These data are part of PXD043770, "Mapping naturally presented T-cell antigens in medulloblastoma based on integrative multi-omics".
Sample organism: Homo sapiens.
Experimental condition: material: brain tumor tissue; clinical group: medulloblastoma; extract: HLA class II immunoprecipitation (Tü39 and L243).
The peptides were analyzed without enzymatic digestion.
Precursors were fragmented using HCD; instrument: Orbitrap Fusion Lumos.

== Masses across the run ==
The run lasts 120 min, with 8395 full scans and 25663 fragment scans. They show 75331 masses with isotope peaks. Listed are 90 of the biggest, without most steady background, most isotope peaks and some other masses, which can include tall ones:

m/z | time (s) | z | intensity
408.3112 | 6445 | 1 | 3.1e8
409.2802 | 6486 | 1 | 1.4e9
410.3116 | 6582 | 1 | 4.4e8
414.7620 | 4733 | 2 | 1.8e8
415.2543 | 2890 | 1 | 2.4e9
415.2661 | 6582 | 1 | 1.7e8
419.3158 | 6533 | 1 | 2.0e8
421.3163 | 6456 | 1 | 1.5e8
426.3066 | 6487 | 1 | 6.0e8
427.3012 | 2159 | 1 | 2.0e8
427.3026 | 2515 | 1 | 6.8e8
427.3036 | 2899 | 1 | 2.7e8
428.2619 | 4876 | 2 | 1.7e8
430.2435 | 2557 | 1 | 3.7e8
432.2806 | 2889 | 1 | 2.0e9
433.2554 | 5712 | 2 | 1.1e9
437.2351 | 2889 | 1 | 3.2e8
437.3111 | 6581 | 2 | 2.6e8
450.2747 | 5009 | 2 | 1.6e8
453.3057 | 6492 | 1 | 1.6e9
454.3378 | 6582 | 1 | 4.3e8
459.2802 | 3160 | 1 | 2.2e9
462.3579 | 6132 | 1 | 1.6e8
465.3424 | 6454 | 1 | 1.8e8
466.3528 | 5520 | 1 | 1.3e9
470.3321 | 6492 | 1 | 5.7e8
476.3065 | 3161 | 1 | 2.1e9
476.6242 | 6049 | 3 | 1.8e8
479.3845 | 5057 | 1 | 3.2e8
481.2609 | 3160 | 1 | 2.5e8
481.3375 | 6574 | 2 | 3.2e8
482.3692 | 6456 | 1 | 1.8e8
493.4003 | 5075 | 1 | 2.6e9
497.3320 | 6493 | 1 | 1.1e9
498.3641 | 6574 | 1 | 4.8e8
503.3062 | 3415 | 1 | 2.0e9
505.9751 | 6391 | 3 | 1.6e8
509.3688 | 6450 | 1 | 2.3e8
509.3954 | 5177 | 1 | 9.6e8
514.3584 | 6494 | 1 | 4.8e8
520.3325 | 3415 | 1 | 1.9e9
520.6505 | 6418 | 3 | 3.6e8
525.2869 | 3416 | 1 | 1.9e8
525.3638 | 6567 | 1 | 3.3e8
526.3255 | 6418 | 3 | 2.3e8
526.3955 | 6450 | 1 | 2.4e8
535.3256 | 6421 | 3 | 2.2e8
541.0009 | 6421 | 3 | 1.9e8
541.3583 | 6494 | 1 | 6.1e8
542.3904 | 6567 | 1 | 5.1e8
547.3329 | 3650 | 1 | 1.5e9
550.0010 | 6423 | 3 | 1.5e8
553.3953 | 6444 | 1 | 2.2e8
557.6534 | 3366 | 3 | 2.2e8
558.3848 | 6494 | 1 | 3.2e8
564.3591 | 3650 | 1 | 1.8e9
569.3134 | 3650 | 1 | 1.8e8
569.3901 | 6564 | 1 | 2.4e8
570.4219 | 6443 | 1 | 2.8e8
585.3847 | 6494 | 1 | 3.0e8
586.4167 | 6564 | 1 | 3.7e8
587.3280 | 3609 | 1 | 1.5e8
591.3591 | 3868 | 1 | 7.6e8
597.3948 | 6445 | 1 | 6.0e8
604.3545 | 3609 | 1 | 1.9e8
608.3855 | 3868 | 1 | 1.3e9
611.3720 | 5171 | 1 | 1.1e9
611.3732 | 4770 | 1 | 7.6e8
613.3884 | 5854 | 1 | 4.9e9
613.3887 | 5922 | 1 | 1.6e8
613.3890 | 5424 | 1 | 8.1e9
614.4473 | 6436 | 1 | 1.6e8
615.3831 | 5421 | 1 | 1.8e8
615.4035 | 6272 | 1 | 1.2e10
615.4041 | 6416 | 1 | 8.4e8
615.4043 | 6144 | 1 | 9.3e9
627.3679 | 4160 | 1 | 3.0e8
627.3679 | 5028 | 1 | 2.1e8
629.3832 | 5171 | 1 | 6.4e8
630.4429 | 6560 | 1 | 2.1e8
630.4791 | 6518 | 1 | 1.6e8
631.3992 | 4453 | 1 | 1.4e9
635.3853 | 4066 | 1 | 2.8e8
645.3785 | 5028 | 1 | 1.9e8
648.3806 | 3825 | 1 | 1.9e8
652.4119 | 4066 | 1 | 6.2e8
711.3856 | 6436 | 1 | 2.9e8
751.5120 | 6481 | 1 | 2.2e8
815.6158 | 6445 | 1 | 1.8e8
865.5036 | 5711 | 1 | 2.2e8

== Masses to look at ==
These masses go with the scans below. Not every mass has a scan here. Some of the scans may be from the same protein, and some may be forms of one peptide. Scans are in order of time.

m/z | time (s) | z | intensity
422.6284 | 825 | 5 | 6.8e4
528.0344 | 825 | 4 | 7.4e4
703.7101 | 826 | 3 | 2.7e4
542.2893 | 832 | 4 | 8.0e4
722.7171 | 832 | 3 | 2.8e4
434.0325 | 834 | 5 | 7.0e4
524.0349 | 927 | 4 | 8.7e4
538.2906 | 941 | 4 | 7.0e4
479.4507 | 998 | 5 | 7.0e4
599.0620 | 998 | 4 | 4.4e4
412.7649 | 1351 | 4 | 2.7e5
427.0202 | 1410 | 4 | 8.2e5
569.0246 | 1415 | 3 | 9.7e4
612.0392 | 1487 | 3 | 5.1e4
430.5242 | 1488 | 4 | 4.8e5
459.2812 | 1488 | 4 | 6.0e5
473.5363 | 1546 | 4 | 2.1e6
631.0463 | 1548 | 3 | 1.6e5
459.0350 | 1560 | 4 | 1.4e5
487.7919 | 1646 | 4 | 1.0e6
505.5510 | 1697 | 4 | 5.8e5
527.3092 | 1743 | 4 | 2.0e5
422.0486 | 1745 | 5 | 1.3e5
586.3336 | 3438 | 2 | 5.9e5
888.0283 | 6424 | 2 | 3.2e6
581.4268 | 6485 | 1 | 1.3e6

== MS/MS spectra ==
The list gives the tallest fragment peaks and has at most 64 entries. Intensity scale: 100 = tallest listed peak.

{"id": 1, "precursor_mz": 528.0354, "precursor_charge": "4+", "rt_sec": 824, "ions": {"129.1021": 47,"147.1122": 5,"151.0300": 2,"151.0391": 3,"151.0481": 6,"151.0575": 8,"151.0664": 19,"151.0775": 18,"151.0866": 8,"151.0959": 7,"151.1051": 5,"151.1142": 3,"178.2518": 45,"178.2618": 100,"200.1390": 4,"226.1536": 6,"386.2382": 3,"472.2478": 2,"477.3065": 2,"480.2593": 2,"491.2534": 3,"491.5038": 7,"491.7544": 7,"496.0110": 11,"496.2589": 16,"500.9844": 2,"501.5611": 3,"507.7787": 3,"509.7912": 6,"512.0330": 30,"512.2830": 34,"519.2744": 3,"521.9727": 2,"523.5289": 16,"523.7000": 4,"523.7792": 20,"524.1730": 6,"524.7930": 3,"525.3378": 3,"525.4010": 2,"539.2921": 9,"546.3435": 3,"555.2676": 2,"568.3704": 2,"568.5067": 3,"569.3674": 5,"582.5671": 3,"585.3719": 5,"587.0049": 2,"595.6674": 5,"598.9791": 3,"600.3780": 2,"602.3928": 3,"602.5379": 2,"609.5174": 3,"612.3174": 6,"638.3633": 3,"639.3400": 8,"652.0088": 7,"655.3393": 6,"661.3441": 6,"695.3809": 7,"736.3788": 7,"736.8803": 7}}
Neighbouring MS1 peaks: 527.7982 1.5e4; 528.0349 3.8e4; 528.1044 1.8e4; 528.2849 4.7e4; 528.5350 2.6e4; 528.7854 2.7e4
Ion assignments: y1 +K at 147.1122; y5 at 612.3174; y10(2+) at 639.3400; y11(3+) +H at 472.2478; y12(2+) +G at 736.3788; y12(3+) at 491.2534; b5 at 539.2921; b6 +V at 638.3633; b7 +G at 695.3809; y1-H2O at 129.1021; y3-H2O(2+) at 151.0775; precursor-CH4SO(4+) at 512.0330; precursor-H2O(4+) at 523.5289; precursor-NH3(4+) at 523.7792; precursor-CH4SO(4+) iso1 at 512.2830; y12(2+) iso1 at 736.8803
Candidates: {"RPPTSVGHYKM[+15.9949]VKHRGDK": "90%"}
Protein: Beta-1,4-galactosyltransferase 3 (B4GALT3, O60512)

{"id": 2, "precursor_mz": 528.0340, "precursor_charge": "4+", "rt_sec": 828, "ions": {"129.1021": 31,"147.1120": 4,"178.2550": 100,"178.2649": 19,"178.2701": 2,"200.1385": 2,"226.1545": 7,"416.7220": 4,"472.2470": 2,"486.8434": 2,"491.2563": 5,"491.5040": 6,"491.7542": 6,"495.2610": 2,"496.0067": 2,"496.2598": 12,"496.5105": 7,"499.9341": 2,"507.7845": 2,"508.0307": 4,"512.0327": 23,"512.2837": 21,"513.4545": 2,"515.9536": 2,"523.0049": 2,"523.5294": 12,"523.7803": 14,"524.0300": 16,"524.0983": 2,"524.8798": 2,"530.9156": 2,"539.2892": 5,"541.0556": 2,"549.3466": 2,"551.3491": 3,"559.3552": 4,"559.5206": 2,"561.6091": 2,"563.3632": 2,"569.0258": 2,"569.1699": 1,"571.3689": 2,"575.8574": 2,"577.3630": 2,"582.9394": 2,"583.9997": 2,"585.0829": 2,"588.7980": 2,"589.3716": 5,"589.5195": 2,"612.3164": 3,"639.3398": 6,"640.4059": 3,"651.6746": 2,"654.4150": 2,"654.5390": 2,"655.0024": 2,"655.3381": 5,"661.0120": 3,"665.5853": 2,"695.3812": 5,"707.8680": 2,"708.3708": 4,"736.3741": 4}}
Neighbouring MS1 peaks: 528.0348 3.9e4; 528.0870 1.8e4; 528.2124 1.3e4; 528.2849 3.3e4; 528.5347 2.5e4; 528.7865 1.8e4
Same precursor as scan 1 and at about the same time. Shared peaks include that scan's b5, b7, y1, y5, y10(2+), y11(3+), y12(2+) and y12(3+).
Ion assignments: y1 +K at 147.1120; y5 at 612.3164; y10(2+) at 639.3398; y11(2+) +H at 707.8680; y11(3+) at 472.2470; y12(2+) +G at 736.3741; y12(3+) at 491.2563; y17(3+) at 651.6746; b5 at 539.2892; b7 +VG at 695.3812; b8(2+) +H at 416.7220; b13(3+) at 499.9341; b17(3+) at 655.0024; y1-H2O at 129.1021; precursor-CH4SO(4+) at 512.0327; precursor-H2O(4+) at 523.5294; precursor-CH4SO(4+) iso1 at 512.2837; precursor-H2O(4+) iso1 at 523.7803; precursor-H2O(4+) iso2 at 524.0300; b17(3+) iso1 at 655.3381
Candidates: {"RPPTSVGHYKM[+15.9949]VKHRGDK": "90%"}
Protein: Beta-1,4-galactosyltransferase 3 (B4GALT3, O60512)

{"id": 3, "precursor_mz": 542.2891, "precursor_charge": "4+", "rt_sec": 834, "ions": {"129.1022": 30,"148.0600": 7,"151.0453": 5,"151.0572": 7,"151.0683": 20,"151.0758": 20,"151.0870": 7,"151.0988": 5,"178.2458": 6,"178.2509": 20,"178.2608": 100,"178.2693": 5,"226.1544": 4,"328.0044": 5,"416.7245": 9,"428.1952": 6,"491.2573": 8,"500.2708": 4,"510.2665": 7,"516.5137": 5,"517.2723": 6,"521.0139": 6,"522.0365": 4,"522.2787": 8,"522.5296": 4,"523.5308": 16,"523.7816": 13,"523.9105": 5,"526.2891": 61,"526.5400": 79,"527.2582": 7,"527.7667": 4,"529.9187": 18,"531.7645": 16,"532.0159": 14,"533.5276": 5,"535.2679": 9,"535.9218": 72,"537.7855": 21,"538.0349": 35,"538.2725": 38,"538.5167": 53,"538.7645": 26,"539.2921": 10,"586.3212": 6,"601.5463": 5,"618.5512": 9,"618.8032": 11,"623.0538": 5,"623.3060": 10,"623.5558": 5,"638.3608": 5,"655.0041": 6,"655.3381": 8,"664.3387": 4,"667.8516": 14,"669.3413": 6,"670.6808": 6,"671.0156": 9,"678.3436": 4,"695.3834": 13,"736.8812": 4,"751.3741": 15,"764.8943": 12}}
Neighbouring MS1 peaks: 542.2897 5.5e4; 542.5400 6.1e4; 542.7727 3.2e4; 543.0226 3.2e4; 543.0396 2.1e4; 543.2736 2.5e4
Compared with scan 1, this peptide measures about 57.01 Da heavier. Shared peaks include that scan's b5, b6 and b7. Moved by the same mass, divided by the ion's charge: that scan's y5 to 669.3413 (y6 here), y10(2+) to 667.8516 (y11(2+) here), y11(3+) to 491.2573 (y12(3+) here), y12(2+) to 764.8943 (y13(2+) here), y12(3+) to 510.2665 (y13(3+) here).
Ion assignments: y6 at 669.3413; y9(2+) +M[+15.9949]VK at 522.2787; y10(2+) +K at 586.3212; y11(2+) +Y at 667.8516; y12(3+) +H at 491.2573; y13(2+) +G at 764.8943; y13(3+) at 510.2665; y18(3+) at 670.6808; b5 at 539.2921; b6 +V at 638.3608; b7 +G at 695.3834; b8(2+) +H at 416.7245; b17(3+) at 655.0041; precursor-CH4SO(4+) at 526.2891; precursor-H2O(4+) at 537.7855; precursor-NH3(4+) at 538.0349; precursor-CH4SO(4+) iso1 at 526.5400; b17(3+) iso1 at 655.3381; y18(3+) iso1 at 671.0156
Candidates: {"RPPTSVGHYKM[+15.9949]VKHRGDKG": "99%"}
Protein: Beta-1,4-galactosyltransferase 3 (B4GALT3, O60512)

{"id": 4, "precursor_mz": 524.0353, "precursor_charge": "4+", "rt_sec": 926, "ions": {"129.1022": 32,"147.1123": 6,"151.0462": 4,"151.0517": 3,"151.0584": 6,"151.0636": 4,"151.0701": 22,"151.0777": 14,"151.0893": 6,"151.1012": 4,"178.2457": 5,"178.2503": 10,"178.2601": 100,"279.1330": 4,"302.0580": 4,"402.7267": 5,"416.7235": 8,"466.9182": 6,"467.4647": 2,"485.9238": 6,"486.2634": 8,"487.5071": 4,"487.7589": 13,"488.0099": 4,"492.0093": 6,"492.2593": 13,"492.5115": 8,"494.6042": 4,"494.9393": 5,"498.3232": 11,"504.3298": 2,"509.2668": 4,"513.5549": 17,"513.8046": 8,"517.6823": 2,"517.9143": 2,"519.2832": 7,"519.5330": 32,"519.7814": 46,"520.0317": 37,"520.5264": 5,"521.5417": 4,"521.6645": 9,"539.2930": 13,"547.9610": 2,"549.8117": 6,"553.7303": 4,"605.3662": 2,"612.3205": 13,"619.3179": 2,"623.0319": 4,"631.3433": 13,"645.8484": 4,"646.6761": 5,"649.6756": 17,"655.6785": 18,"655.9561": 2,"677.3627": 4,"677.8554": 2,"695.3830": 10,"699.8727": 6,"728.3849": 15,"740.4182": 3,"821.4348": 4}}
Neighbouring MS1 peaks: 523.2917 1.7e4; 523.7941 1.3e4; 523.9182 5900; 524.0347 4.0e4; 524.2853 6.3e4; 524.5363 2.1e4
Compared with scan 2, the neutral mass is about 15.99 Da lighter. Shared peaks include scan 2's b5, b7, b8(2+), y1 and y5. Moved by the same mass, divided by the ion's charge: scan 2's b13(3+) to 494.6042, b17(3+) to 649.6756, y10(2+) to 631.3433, y11(2+) to 699.8727, y11(3+) to 466.9182.
Ion assignments: y1 +K at 147.1123; y5 at 612.3205; y6 +K at 740.4182; y9(2+) +KMV at 549.8117; y10(2+) +Y at 631.3433; y11(2+) +H at 699.8727; y11(3+) at 466.9182; y12(2+) +G at 728.3849; y12(3+) at 485.9238; y14(2+) +SV at 821.4348; y14(3+) at 547.9610; b5 at 539.2930; b7 +VG at 695.3830; b8(2+) +H at 416.7235; b12(2+) at 677.3627; b13(3+) +K at 494.6042; b17(3+) at 649.6756; y1-H2O at 129.1022; y3-H2O(2+) at 151.0777; b11-NH3(2+) at 619.3179; precursor-H2O(4+) at 519.5330; precursor-NH3(4+) at 519.7814; b13(3+) iso1 at 494.9393; precursor-NH3(4+) iso1 at 520.0317
Candidates: {"RPPTSVGHYKMVKHRGDK": "99%"}
Protein: Beta-1,4-galactosyltransferase 3 (B4GALT3, O60512)

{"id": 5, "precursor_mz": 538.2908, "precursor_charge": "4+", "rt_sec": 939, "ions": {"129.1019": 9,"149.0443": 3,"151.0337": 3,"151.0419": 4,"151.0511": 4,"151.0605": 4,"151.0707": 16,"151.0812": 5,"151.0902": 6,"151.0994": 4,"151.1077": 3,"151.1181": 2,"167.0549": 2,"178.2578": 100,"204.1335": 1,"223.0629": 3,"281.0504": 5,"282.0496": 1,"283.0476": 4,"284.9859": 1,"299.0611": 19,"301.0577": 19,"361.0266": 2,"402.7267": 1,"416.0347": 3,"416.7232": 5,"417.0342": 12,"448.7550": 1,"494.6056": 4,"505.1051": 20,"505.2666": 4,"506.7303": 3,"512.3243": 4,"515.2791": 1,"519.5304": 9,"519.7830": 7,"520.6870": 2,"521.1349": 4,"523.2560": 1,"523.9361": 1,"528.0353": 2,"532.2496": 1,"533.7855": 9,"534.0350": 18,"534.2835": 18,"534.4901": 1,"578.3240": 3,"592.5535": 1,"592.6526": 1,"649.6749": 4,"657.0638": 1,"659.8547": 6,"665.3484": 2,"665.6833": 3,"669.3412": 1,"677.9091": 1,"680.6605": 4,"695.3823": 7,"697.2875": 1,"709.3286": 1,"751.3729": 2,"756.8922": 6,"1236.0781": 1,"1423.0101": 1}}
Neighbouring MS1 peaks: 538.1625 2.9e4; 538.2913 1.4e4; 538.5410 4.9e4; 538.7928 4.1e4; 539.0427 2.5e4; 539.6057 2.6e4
Relative to scan 3, this peptide measures about 15.99 Da lighter. Recurring here: scan 3's b7, b8(2+) and y6. Moved by the same mass, divided by the ion's charge: scan 3's b17(3+) to 649.6749, y10(2+) to 578.3240, y11(2+) to 659.8547, y13(2+) to 756.8922, y18(3+) to 665.3484.
Ion assignments: y2 +KG at 204.1335; y6 at 669.3412; y8(2+) +VK at 448.7550; y10(2+) +KM at 578.3240; y11(2+) +Y at 659.8547; y13(2+) +GH at 756.8922; y18(3+) at 665.3484; b7 at 695.3823; b8(2+) +H at 416.7232; b13(3+) at 494.6056; b17(3+) at 649.6749; y3-H2O(2+) at 151.0812; y9-H2O(2+) at 505.2666; precursor-H2O(4+) at 533.7855; precursor-NH3(4+) at 534.0350; precursor-NH3(4+) iso1 at 534.2835; y18(3+) iso1 at 665.6833
Candidates: {"RPPTSVGHYKMVKHRGDKG": "90%"}
Protein: Beta-1,4-galactosyltransferase 3 (B4GALT3, O60512)

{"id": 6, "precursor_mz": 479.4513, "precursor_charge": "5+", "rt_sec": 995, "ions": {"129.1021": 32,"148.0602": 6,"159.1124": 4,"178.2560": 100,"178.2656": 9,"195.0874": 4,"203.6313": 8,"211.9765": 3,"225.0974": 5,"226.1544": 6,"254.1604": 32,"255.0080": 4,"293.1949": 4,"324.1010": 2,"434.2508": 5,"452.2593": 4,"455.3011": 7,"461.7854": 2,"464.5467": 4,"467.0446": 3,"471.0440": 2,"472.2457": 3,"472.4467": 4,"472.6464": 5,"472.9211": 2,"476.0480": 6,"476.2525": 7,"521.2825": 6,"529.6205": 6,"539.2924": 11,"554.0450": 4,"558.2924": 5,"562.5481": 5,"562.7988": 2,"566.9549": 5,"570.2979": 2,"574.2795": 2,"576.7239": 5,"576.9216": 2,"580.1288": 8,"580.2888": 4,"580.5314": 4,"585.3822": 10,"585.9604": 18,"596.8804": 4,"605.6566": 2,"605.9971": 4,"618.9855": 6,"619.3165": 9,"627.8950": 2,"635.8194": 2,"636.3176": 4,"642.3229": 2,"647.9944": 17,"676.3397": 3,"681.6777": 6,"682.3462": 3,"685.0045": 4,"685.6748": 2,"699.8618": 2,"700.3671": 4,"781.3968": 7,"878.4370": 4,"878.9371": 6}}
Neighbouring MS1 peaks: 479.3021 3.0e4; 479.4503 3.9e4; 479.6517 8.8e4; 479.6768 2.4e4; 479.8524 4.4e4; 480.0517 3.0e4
Compared with scan 5, this peptide measures about 243.09 Da heavier. Shifted by that mass, divided by the ion's charge: scan 5's y8(2+) to 570.2979 (y10(2+) here), y10(2+) to 699.8618 (y12(2+) here), y11(2+) to 781.3968 (y13(2+) here), y13(2+) to 878.4370 (y15(2+) here).
Ion assignments: y1 +E at 148.0602; y10(2+) at 570.2979; y11(2+) +M at 635.8194; y12(2+) +K at 699.8618; y13(2+) +Y at 781.3968; y14(3+) +H at 566.9549; y15(2+) +G at 878.4370; y15(3+) at 585.9604; y16(3+) +V at 618.9855; y17(3+) +S at 647.9944; y18(3+) +T at 681.6777; b2 +RP at 254.1604; b4 +PT at 452.2593; b5 +S at 539.2924; b4-H2O at 434.2508; b5-H2O at 521.2825; precursor-NH3(5+) at 476.0480; precursor-NH3(5+) iso1 at 476.2525; y16(3+) iso1 at 619.3165; y15(2+) iso1 at 878.9371
Candidates: {"RPPTSVGHYKMVKHRGDKGNE": "99%"}
Protein: Beta-1,4-galactosyltransferase 3 (B4GALT3, O60512)

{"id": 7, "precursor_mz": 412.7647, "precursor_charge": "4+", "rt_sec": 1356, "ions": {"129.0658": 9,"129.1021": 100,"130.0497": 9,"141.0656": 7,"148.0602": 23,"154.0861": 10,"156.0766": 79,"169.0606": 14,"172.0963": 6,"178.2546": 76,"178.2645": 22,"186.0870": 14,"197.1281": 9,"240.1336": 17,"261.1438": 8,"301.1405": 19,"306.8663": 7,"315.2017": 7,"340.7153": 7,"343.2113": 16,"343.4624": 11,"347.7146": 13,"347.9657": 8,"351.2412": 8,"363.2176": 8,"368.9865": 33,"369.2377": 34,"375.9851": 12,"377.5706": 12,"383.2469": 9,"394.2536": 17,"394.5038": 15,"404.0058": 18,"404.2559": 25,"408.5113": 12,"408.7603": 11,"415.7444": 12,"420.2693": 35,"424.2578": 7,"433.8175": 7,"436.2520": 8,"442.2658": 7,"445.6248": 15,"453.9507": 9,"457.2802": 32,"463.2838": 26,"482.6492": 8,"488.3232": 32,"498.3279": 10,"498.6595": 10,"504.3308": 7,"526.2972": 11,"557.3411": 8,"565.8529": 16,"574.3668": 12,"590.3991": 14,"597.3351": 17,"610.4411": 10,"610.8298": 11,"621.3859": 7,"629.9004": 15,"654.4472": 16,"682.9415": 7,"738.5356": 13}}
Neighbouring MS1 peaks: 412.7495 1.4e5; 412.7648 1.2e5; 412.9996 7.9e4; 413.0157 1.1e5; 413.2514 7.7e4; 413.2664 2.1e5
Ion assignments: y1 +H at 156.0766; y4 +LEK at 526.2972; y5 +A at 597.3351; y6(2+) +K at 363.2176; y11(3+) at 445.6248; y12(3+) +K at 488.3232; b2 +GQ at 186.0870; b9(3+) at 351.2412; b12(2+) +ALE at 682.9415; b13(3+) +K at 498.3279; b2-NH3 at 169.0606; precursor-NH3(4+) at 408.5113; int(KALE) at 442.2658; precursor-NH3(4+) iso1 at 408.7603; b13(3+) iso1 at 498.6595
Candidates: {"GQKVRLLKKALEKH": "99%"}
Protein: Procollagen-lysine,2-oxoglutarate 5-dioxygenase 1 (PLOD1, Q02809)

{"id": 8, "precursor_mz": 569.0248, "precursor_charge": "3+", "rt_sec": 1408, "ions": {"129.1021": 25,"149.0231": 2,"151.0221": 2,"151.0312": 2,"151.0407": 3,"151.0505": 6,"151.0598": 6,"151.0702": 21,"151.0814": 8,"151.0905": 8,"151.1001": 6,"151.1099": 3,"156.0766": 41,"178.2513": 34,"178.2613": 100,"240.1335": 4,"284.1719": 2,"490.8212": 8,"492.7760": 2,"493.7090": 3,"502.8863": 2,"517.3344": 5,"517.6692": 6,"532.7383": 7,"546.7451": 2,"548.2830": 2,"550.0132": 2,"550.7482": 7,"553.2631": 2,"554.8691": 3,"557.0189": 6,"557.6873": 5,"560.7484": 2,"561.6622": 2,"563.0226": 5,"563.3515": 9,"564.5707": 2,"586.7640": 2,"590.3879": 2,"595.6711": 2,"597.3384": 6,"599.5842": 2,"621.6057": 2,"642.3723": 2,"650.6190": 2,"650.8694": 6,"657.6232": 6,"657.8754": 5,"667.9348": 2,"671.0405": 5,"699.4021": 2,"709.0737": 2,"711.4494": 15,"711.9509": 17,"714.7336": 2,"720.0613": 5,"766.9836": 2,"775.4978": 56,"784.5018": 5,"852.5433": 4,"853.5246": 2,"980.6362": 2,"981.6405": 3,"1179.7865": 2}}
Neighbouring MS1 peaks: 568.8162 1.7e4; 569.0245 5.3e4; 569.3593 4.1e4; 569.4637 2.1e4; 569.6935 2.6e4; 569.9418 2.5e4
Against scan 7, the neutral mass is about 57.02 Da heavier. Shared peaks include that scan's y1 and y5. Moved by the same mass, divided by the ion's charge: scan 7's b12(2+) to 711.4494 (b13(2+) here).
Ion assignments: y1 +H at 156.0766; y2 +K at 284.1719; y5 +ALE at 597.3384; y7 +KK at 853.5246; y11(2+) at 667.9348; y14(3+) +GQK at 550.0132; b8 at 852.5433; b9 +K at 980.6362; b9(2+) at 490.8212; b10(2+) +K at 554.8691; b11(2+) +A at 590.3879; b13(2+) +LE at 711.4494; b14(2+) +K at 775.4978; b14-NH3(2+) at 766.9836; precursor-H2O(3+) at 563.0226; precursor-NH3(3+) at 563.3515; b13(2+) iso1 at 711.9509
Candidates: {"GGQKVRLLKKALEKH": "99%"}
Protein: Procollagen-lysine,2-oxoglutarate 5-dioxygenase 1 (PLOD1, Q02809)

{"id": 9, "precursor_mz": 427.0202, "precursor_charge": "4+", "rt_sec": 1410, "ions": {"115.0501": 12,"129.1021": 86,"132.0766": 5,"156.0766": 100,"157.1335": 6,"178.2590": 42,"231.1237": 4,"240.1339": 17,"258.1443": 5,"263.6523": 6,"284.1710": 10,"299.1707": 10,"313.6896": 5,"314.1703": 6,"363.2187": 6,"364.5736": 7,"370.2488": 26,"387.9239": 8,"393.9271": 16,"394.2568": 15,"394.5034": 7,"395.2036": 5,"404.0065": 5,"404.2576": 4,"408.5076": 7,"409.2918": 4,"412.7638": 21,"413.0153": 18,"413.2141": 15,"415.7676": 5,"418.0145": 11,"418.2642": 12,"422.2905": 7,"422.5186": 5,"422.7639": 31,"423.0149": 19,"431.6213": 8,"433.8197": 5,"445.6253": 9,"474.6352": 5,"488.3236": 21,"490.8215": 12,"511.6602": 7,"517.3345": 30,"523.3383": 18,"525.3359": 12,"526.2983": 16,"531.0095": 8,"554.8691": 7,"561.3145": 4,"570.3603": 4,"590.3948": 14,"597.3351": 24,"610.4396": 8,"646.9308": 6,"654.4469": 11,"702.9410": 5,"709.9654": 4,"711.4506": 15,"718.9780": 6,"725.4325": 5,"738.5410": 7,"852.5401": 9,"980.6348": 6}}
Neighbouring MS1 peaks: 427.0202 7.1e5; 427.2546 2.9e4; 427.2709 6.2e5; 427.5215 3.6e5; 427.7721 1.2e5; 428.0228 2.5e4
The same neutral mass as scan 8, in a different charge state and at about the same time. Shared peaks include scan 8's b8, b9, b9(2+), b10(2+), b13(2+), y1, y2 and y5.
Ion assignments: y1 +H at 156.0766; y2 +K at 284.1710; y3 +E at 413.2141; y4 +L at 526.2983; y4(2+) at 263.6523; y5 +A at 597.3351; y5(2+) at 299.1707; y6 +K at 725.4325; y6(2+) at 363.2187; y11(3+) at 445.6253; y12(3+) +K at 488.3236; y13(3+) +Q at 531.0095; y14(4+) +G at 412.7638; b2 +GG at 115.0501; b6(2+) at 313.6896; b8 +LL at 852.5401; b9 +K at 980.6348; b9(2+) at 490.8215; b10(2+) +K at 554.8691; b10(3+) at 370.2488; b11(3+) +A at 393.9271; b12(2+) +L at 646.9308; b12(3+) at 431.6213; b13(2+) +E at 711.4506; b13(3+) at 474.6352; b14(3+) +K at 517.3345; y3-H2O at 395.2036; b8-NH3(2+) at 418.2642; b13-NH3(2+) at 702.9410; precursor-H2O(4+) at 422.5186; precursor-NH3(4+) at 422.7639; int(EK-H2O) at 240.1339; int(EK) at 258.1443; int(ALE) at 314.1703; y14(4+) iso1 at 413.0153; precursor-NH3(4+) iso1 at 423.0149
Candidates: {"GGQKVRLLKKALEKH": "99%"}
Protein: Procollagen-lysine,2-oxoglutarate 5-dioxygenase 1 (PLOD1, Q02809)

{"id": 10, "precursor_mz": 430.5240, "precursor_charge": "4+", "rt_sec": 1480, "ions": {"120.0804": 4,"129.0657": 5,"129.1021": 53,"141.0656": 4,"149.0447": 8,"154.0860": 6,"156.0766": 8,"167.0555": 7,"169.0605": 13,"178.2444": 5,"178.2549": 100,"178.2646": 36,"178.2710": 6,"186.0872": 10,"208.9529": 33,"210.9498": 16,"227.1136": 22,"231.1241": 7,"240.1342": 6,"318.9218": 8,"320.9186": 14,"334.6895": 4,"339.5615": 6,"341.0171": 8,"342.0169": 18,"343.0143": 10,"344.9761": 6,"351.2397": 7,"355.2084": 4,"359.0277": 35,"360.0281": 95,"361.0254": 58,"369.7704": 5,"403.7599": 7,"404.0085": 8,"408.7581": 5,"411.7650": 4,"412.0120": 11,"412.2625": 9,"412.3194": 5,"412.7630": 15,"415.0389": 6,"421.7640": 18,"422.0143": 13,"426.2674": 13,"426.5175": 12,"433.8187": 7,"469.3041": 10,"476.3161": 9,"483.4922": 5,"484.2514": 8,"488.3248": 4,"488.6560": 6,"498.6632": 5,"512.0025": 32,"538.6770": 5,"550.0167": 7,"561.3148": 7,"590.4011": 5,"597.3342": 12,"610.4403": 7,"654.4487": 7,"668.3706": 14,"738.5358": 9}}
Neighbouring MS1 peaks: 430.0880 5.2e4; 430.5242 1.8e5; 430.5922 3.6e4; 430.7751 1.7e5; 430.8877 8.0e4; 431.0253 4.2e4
Compared with scan 7, this peptide measures about 71.04 Da heavier. The peaks in common include that scan's b2 and b9(3+). Moved by the same mass, divided by the ion's charge: scan 7's y1 to 227.1136 (y2 here), y4 to 597.3342 (y5 here), y5 to 668.3706 (y6 here), y11(3+) to 469.3041 (y12(3+) here), y12(3+) to 512.0025 (y13(3+) here).
Ion assignments: y2 +HA at 227.1136; y3 +K at 355.2084; y4 +E at 484.2514; y5 +L at 597.3342; y6 +A at 668.3706; y6(2+) at 334.6895; y12(3+) at 469.3041; y13(3+) +K at 512.0025; b2 +GQ at 186.0872; b9(3+) at 351.2397; b2-NH3 at 169.0605; precursor-NH3(4+) at 426.2674; precursor-NH3(4+) iso1 at 426.5175
Candidates: {"GQKVRLLKKALEKHA": "99%"}
Protein: Procollagen-lysine,2-oxoglutarate 5-dioxygenase 1 (PLOD1, Q02809)

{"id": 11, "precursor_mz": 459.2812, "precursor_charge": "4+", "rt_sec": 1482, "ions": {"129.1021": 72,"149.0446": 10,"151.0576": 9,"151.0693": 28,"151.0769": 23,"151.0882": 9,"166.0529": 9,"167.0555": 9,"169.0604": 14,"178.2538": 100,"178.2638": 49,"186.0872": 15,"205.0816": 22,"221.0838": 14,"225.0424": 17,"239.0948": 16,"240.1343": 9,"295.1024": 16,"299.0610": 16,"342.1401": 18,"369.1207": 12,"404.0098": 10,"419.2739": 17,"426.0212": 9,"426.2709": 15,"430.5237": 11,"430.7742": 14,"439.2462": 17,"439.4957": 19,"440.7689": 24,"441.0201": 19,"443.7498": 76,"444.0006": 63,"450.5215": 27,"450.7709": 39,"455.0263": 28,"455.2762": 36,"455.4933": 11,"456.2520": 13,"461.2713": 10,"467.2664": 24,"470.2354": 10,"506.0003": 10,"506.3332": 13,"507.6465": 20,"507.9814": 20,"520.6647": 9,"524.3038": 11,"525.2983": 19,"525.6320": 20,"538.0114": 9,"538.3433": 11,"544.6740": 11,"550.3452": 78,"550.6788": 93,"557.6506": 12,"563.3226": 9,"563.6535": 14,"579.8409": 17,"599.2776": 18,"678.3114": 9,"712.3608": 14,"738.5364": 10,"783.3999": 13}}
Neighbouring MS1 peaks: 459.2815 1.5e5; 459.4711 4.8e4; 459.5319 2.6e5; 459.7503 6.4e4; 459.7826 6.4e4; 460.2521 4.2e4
Against scan 10, this peptide measures about 115.03 Da heavier. Shared peaks include that scan's b2. Shifted by that mass: that scan's y2 to 342.1401 (y3 here), y3 to 470.2354 (y4 here), y4 to 599.2776 (y5 here), y5 to 712.3608 (y6 here), y6 to 783.3999 (y7 here).
Ion assignments: y2 +AD at 205.0816; y3 +H at 342.1401; y4 +K at 470.2354; y5 +E at 599.2776; y6 +L at 712.3608; y7 +A at 783.3999; y8(2+) +K at 456.2520; y13(3+) at 507.6465; y14(3+) +K at 550.3452; b2 +GQ at 186.0872; b2-NH3 at 169.0604; precursor-NH3(4+) at 455.0263; precursor-NH3(4+) iso1 at 455.2762; y13(3+) iso1 at 507.9814; y14(3+) iso1 at 550.6788
Candidates: {"GQKVRLLKKALEKHAD": "99%"}
Protein: Procollagen-lysine,2-oxoglutarate 5-dioxygenase 1 (PLOD1, Q02809)

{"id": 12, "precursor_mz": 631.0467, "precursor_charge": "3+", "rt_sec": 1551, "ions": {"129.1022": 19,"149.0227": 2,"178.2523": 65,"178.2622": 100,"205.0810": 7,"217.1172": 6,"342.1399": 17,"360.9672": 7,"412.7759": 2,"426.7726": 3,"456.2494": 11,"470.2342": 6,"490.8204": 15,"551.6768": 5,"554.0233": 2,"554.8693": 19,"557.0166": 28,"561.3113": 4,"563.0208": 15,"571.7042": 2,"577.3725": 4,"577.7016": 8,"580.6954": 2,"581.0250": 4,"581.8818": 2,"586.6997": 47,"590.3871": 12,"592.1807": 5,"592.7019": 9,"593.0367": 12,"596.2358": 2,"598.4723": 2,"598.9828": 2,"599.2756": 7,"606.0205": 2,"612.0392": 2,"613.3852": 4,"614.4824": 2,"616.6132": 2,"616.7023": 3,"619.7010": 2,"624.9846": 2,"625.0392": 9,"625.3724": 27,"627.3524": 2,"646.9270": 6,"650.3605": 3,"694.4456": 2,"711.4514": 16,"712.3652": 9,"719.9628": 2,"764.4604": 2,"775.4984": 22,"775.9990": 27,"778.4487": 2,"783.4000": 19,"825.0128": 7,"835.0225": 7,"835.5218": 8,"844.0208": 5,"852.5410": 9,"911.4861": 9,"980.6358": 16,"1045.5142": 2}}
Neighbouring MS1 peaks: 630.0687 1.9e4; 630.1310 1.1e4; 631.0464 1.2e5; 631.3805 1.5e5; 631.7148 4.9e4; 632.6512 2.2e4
Compared with scan 11, the neutral mass is about 57.02 Da heavier. Shared peaks include scan 11's y2, y3, y4, y5, y6, y7 and y8(2+).
Ion assignments: y2 +AD at 205.0810; y3 +H at 342.1399; y4 +K at 470.2342; y5 +E at 599.2756; y6 +L at 712.3652; y7 +A at 783.4000; y8 +K at 911.4861; y8(2+) at 456.2494; y14(2+) at 825.0128; y16(3+) +GQ at 612.0392; b8 at 852.5410; b8(2+) at 426.7726; b9 +K at 980.6358; b9(2+) at 490.8204; b10(2+) +K at 554.8693; b11(2+) +A at 590.3871; b12(2+) +L at 646.9270; b13(2+) +E at 711.4514; b14(2+) +K at 775.4984; b15(2+) +H at 844.0208; b8-NH3 at 835.5218; b15-H2O(2+) at 835.0225; precursor-H2O(3+) at 625.0392; precursor-NH3(3+) at 625.3724; b14(2+) iso1 at 775.9990
Candidates: {"GGQKVRLLKKALEKHAD": "99%"}
Protein: Procollagen-lysine,2-oxoglutarate 5-dioxygenase 1 (PLOD1, Q02809)

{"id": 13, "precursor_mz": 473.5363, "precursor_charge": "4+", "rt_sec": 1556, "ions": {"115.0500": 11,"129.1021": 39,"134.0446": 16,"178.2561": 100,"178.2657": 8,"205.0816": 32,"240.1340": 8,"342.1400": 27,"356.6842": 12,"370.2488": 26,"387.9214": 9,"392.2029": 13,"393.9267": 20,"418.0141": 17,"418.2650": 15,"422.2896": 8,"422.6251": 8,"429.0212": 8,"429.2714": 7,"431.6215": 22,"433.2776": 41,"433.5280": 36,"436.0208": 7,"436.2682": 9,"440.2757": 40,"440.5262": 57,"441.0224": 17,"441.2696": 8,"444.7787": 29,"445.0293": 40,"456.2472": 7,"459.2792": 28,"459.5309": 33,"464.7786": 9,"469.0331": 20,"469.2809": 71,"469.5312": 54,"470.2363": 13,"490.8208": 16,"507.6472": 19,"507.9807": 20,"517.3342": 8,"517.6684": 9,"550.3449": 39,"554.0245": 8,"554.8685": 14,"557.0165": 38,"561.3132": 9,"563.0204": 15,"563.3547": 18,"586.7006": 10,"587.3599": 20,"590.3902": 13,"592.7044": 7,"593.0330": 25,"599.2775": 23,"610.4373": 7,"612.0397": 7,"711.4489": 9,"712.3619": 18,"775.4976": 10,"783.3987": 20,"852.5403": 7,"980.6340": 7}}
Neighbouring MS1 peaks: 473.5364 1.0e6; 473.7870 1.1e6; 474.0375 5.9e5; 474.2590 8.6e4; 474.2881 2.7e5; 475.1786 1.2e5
Same neutral mass as scan 12, at another charge and at about the same time. Recurring here: scan 12's y2, y3, y4, y5, y6, y7, y8(2+) and y16(3+).
Ion assignments: y1 +D at 134.0446; y2 +A at 205.0816; y3 +H at 342.1400; y4 +K at 470.2363; y5 +E at 599.2775; y6 +L at 712.3619; y6(2+) at 356.6842; y7 +A at 783.3987; y7(2+) at 392.2029; y8(2+) +K at 456.2472; y13(3+) at 507.6472; y14(3+) +K at 550.3449; y15(3+) +Q at 593.0330; y16(3+) +G at 612.0397; y16(4+) at 459.2792; b2 +GG at 115.0500; b8 at 852.5403; b9 +K at 980.6340; b9(2+) at 490.8208; b10(2+) +K at 554.8685; b10(3+) at 370.2488; b11(2+) +A at 590.3902; b11(3+) at 393.9267; b12(3+) +L at 431.6215; b13(2+) +E at 711.4489; b14(2+) +K at 775.4976; b14(3+) at 517.3342; b15(3+) +H at 563.0204; b16(3+) +A at 586.7006; b8-NH3(2+) at 418.2650; precursor-H2O(4+) at 469.0331; precursor-NH3(4+) at 469.2809; y16(4+) iso1 at 459.5309; precursor-NH3(4+) iso1 at 469.5312; y13(3+) iso1 at 507.9807; b14(3+) iso1 at 517.6684; b15(3+) iso1 at 563.3547
Candidates: {"GGQKVRLLKKALEKHAD": "99%"}
Protein: Procollagen-lysine,2-oxoglutarate 5-dioxygenase 1 (PLOD1, Q02809)

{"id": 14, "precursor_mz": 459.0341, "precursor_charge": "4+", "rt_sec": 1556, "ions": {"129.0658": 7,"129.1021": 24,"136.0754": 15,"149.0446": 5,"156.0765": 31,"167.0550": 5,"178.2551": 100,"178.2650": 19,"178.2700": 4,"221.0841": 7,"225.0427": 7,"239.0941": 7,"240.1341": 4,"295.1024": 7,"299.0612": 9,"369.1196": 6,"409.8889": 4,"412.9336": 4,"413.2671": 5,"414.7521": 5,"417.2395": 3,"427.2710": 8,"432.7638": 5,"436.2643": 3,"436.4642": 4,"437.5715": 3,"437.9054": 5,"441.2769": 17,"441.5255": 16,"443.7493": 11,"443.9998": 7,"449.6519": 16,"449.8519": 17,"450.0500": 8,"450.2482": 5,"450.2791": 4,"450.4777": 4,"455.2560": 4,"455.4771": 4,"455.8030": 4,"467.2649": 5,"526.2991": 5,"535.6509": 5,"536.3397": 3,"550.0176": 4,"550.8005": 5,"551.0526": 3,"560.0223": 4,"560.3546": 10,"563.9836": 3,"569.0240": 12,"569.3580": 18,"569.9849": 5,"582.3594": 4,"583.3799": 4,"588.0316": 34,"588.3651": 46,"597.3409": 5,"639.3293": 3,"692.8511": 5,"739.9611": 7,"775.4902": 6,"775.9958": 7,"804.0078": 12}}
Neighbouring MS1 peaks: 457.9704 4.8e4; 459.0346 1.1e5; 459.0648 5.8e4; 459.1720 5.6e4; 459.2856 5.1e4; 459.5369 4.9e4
Compared with scan 8, the neutral mass is about 128.05 Da heavier. The peaks in common include that scan's y1, y5 and y14(3+).
Ion assignments: y1 +H at 156.0765; y4 +LEK at 526.2991; y5 +A at 597.3409; y7(2+) +KK at 427.2710; y14(3+) at 550.0176; y15(3+) +G at 569.0240; y16(3+) +G at 588.0316; y16(4+) at 441.2769; b2 +AG at 129.0658; b12(3+) at 412.9336; b16(3+) at 560.0223; b12(3+) iso1 at 413.2671; y16(4+) iso1 at 441.5255; y15(3+) iso1 at 569.3580; y16(3+) iso1 at 588.3651
Candidates: {"AGGGQKVRLLKKALEKH": "99%"}
Protein: Procollagen-lysine,2-oxoglutarate 5-dioxygenase 1 (PLOD1, Q02809)

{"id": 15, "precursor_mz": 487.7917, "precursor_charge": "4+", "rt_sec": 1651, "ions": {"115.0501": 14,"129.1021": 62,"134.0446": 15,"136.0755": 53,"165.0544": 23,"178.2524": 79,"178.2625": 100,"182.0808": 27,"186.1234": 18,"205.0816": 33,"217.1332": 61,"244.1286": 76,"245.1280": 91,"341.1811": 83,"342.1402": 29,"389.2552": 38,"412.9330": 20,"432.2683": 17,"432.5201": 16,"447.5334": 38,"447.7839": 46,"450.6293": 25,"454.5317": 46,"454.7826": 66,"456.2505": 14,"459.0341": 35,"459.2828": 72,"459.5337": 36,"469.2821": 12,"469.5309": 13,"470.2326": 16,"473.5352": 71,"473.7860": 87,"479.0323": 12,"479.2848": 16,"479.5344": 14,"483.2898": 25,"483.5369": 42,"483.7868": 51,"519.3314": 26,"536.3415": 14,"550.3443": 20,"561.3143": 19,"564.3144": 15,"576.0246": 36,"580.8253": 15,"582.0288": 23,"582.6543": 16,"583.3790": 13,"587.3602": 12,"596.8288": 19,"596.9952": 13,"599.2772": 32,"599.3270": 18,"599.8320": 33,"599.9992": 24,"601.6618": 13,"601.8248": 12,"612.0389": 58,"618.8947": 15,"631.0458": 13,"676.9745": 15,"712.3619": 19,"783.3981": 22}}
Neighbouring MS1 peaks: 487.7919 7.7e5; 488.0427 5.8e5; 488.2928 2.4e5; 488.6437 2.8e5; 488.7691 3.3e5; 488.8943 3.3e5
Compared with scan 12, this peptide measures about 57.02 Da heavier. Shared peaks include scan 12's y2, y3, y4, y5, y6, y7, y8(2+) and y16(3+). Shifted by that mass, divided by the ion's charge: scan 12's b9(2+) to 519.3314 (b10(2+) here), b10(2+) to 583.3790 (b11(2+) here), b11(2+) to 618.8947 (b12(2+) here).
Ion assignments: y1 +D at 134.0446; y2 +A at 205.0816; y3 +H at 342.1402; y4 +K at 470.2326; y5 +E at 599.2772; y6 +L at 712.3619; y7 +A at 783.3981; y8(2+) +K at 456.2505; y14(3+) at 550.3443; y16(3+) +GQ at 612.0389; y16(4+) at 459.2828; y17(3+) +G at 631.0458; y17(4+) at 473.5352; b2 +GG at 115.0501; b10(2+) at 519.3314; b11(2+) +K at 583.3790; b11(3+) at 389.2552; b12(2+) +A at 618.8947; b12(3+) at 412.9330; b13(3+) +L at 450.6293; b15(3+) +EK at 536.3415; b16(3+) +H at 582.0288; precursor-H2O(4+) at 483.2898; precursor-NH3(4+) at 483.5369; y16(4+) iso1 at 459.5337; y17(4+) iso1 at 473.7860; precursor-NH3(4+) iso1 at 483.7868
Candidates: {"GGGQKVRLLKKALEKHAD": "99%"}
Protein: Procollagen-lysine,2-oxoglutarate 5-dioxygenase 1 (PLOD1, Q02809)

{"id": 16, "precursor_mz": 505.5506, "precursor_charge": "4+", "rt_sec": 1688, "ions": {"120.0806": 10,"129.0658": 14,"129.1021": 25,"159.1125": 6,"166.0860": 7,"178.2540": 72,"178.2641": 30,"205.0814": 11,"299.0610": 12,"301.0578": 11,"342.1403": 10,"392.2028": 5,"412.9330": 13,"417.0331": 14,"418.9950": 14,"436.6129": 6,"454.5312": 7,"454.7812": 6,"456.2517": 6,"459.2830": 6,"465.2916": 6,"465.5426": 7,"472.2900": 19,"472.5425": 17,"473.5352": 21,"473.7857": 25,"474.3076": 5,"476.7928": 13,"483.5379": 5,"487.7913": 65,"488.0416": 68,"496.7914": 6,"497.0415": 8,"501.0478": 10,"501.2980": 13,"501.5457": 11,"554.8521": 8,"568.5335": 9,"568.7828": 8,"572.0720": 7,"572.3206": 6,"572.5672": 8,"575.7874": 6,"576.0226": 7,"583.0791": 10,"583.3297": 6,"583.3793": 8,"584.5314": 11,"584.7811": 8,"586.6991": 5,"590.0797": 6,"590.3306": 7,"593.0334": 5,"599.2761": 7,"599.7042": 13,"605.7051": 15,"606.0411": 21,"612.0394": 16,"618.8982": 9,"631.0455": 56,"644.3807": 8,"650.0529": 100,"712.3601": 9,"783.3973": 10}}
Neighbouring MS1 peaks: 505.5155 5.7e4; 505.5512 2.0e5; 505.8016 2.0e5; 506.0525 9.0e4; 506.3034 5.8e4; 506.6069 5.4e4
Relative to scan 15, the neutral mass is about 71.04 Da heavier. Recurring here: that scan's y5, y6, y7, y8(2+), y16(3+), y16(4+), y17(3+) and y17(4+). Moved by the same mass, divided by the ion's charge: that scan's b10(2+) to 554.8521 (b11(2+) here), b11(2+) to 618.8982 (b12(2+) here), b11(3+) to 412.9330 (b12(3+) here), b12(3+) to 436.6129 (b13(3+) here), b13(3+) to 474.3076 (b14(3+) here).
Ion assignments: y2 +AD at 205.0814; y3 +H at 342.1403; y5 +EK at 599.2761; y6 +L at 712.3601; y7 +A at 783.3973; y7(2+) at 392.2028; y8(2+) +K at 456.2517; y15(3+) at 593.0334; y16(3+) +G at 612.0394; y16(4+) at 459.2830; y17(3+) +G at 631.0455; y17(4+) at 473.5352; y18(3+) +G at 650.0529; y18(4+) at 487.7913; b2 +AG at 129.0658; b11(2+) at 554.8521; b12(2+) +K at 618.8982; b12(3+) at 412.9330; b13(3+) +A at 436.6129; b14(3+) +L at 474.3076; b17(3+) +EKH at 605.7051; precursor-H2O(4+) at 501.0478; precursor-NH3(4+) at 501.2980; y17(4+) iso1 at 473.7857; y18(4+) iso1 at 488.0416; precursor-NH3(4+) iso1 at 501.5457; b17(3+) iso1 at 606.0411
Candidates: {"AGGGQKVRLLKKALEKHAD": "99%"}
Protein: Procollagen-lysine,2-oxoglutarate 5-dioxygenase 1 (PLOD1, Q02809)

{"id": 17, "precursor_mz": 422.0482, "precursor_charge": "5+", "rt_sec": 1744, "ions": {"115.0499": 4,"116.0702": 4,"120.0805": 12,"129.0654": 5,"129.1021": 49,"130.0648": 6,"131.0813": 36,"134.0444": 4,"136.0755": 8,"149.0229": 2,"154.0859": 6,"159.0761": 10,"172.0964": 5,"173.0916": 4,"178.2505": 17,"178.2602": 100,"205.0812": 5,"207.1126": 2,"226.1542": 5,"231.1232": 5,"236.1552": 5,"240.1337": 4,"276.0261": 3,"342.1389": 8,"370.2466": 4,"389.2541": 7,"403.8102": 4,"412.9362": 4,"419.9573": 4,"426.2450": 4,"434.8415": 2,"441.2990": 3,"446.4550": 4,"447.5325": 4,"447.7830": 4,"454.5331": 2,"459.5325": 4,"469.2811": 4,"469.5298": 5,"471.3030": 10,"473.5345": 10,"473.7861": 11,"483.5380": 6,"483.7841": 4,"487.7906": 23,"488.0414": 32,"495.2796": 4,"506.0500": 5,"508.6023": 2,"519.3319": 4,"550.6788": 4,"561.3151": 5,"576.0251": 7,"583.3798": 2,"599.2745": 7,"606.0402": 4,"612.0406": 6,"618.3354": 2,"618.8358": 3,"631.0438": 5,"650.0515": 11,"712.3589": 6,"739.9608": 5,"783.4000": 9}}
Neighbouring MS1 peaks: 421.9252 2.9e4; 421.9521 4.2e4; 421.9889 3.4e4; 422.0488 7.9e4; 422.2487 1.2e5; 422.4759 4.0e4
Relative to scan 16, this peptide measures about 87.03 Da heavier. Recurring here: scan 16's y2, y3, y5, y6, y7, y16(3+), y17(3+) and y18(3+).
Ion assignments: y1 +D at 134.0444; y2 +A at 205.0812; y3 +H at 342.1389; y5 +EK at 599.2745; y6 +L at 712.3589; y7 +A at 783.4000; y16(3+) at 612.0406; y17(3+) +G at 631.0438; y18(3+) +G at 650.0515; b2 +SA at 159.0761; a2 at 131.0813
Candidates: {"SAGGGQKVRLLKKALEKHAD": "90%"}
Protein: Procollagen-lysine,2-oxoglutarate 5-dioxygenase 1 (PLOD1, Q02809)

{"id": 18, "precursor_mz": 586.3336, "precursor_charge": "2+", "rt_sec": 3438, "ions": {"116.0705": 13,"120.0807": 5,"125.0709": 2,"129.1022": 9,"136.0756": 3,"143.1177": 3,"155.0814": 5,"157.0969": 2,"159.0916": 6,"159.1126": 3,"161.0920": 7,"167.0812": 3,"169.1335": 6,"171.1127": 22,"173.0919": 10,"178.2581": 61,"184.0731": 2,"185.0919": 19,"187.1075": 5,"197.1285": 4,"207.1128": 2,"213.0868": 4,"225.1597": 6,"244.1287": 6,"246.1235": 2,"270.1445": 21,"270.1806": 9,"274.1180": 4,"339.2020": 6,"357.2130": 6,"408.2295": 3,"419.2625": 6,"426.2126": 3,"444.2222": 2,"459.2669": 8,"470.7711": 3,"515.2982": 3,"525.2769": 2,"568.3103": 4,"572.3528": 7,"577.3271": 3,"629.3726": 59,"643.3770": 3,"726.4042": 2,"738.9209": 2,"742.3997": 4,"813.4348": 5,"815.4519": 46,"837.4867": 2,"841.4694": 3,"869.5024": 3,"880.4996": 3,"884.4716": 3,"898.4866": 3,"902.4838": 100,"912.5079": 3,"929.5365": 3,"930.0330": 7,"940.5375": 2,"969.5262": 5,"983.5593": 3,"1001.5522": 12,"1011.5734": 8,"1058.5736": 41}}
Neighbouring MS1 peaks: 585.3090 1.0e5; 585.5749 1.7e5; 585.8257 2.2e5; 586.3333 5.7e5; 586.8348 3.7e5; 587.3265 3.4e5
Ion assignments: y2 +AA at 161.0920; y5 +RAA at 459.2669; y6 +L at 572.3528; y7 +G at 629.3726; y8 +W at 815.4519; y8(2+) at 408.2295; y9 +S at 902.4838; y10 +V at 1001.5522; y11 +G at 1058.5736; b2 +IG at 171.1127; b3 +V at 270.1806; b4 +S at 357.2130; b8 at 869.5024; b9 +A at 940.5375; b9(2+) at 470.7711; b10 +A at 1011.5734; y9-H2O at 884.4716; b4-H2O at 339.2020; b5-H2O at 525.2769; a2 at 143.1177; precursor-H2O(2+) at 577.3271; int(GV-CO) at 129.1022; int(GV) at 157.0969; int(VS-CO) at 159.1126; int(VS) at 187.1075; int(GVS) at 244.1287; int(SW-CO) at 246.1235; int(SW) at 274.1180; int(SWGL) at 444.2222; Imm-W at 159.0916
Candidates: {"IGVSWGLRAAAA": "99%"}
Protein: Sortilin (SORT1, Q99523)

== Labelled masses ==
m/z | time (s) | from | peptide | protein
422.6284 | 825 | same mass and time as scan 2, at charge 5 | RPPTSVGHYKM[+15.9949]VKHRGDK | B4GALT3
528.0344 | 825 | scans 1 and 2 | RPPTSVGHYKM[+15.9949]VKHRGDK | B4GALT3
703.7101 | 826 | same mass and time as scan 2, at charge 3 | RPPTSVGHYKM[+15.9949]VKHRGDK | B4GALT3
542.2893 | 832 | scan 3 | RPPTSVGHYKM[+15.9949]VKHRGDKG | B4GALT3
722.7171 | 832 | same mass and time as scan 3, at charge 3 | RPPTSVGHYKM[+15.9949]VKHRGDKG | B4GALT3
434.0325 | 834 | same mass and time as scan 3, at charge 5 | RPPTSVGHYKM[+15.9949]VKHRGDKG | B4GALT3
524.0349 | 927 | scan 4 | RPPTSVGHYKMVKHRGDK | B4GALT3
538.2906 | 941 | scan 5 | RPPTSVGHYKMVKHRGDKG | B4GALT3
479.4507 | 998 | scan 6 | RPPTSVGHYKMVKHRGDKGNE | B4GALT3
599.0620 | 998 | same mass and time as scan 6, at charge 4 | RPPTSVGHYKMVKHRGDKGNE | B4GALT3
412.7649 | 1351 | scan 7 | GQKVRLLKKALEKH | PLOD1
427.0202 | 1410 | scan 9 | GGQKVRLLKKALEKH | PLOD1
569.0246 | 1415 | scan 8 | GGQKVRLLKKALEKH | PLOD1
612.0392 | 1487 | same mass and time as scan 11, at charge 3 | GQKVRLLKKALEKHAD | PLOD1
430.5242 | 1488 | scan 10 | GQKVRLLKKALEKHA | PLOD1
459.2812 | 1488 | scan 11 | GQKVRLLKKALEKHAD | PLOD1
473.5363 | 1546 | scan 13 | GGQKVRLLKKALEKHAD | PLOD1
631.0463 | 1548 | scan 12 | GGQKVRLLKKALEKHAD | PLOD1
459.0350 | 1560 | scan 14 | AGGGQKVRLLKKALEKH | PLOD1
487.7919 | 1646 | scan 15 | GGGQKVRLLKKALEKHAD | PLOD1
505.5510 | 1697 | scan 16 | AGGGQKVRLLKKALEKHAD | PLOD1
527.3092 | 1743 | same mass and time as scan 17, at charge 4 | SAGGGQKVRLLKKALEKHAD | PLOD1
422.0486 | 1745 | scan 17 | SAGGGQKVRLLKKALEKHAD | PLOD1
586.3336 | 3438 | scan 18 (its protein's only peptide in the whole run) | IGVSWGLRAAAA | SORT1 (rests on one peptide)
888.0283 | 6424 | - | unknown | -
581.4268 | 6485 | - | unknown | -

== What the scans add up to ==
- Scans 1, 2, 3, 4, 5 and 6: 3 peptides of Beta-1,4-galactosyltransferase 3 (B4GALT3, O60512). These scans cover residues 278-298 of its 393 residues.
- Scans 7, 8, 9, 10, 11, 12, 13, 14, 15, 16 and 17: 9 peptides of Procollagen-lysine,2-oxoglutarate 5-dioxygenase 1 (PLOD1, Q02809). These scans cover residues 71-90 of its 727 residues.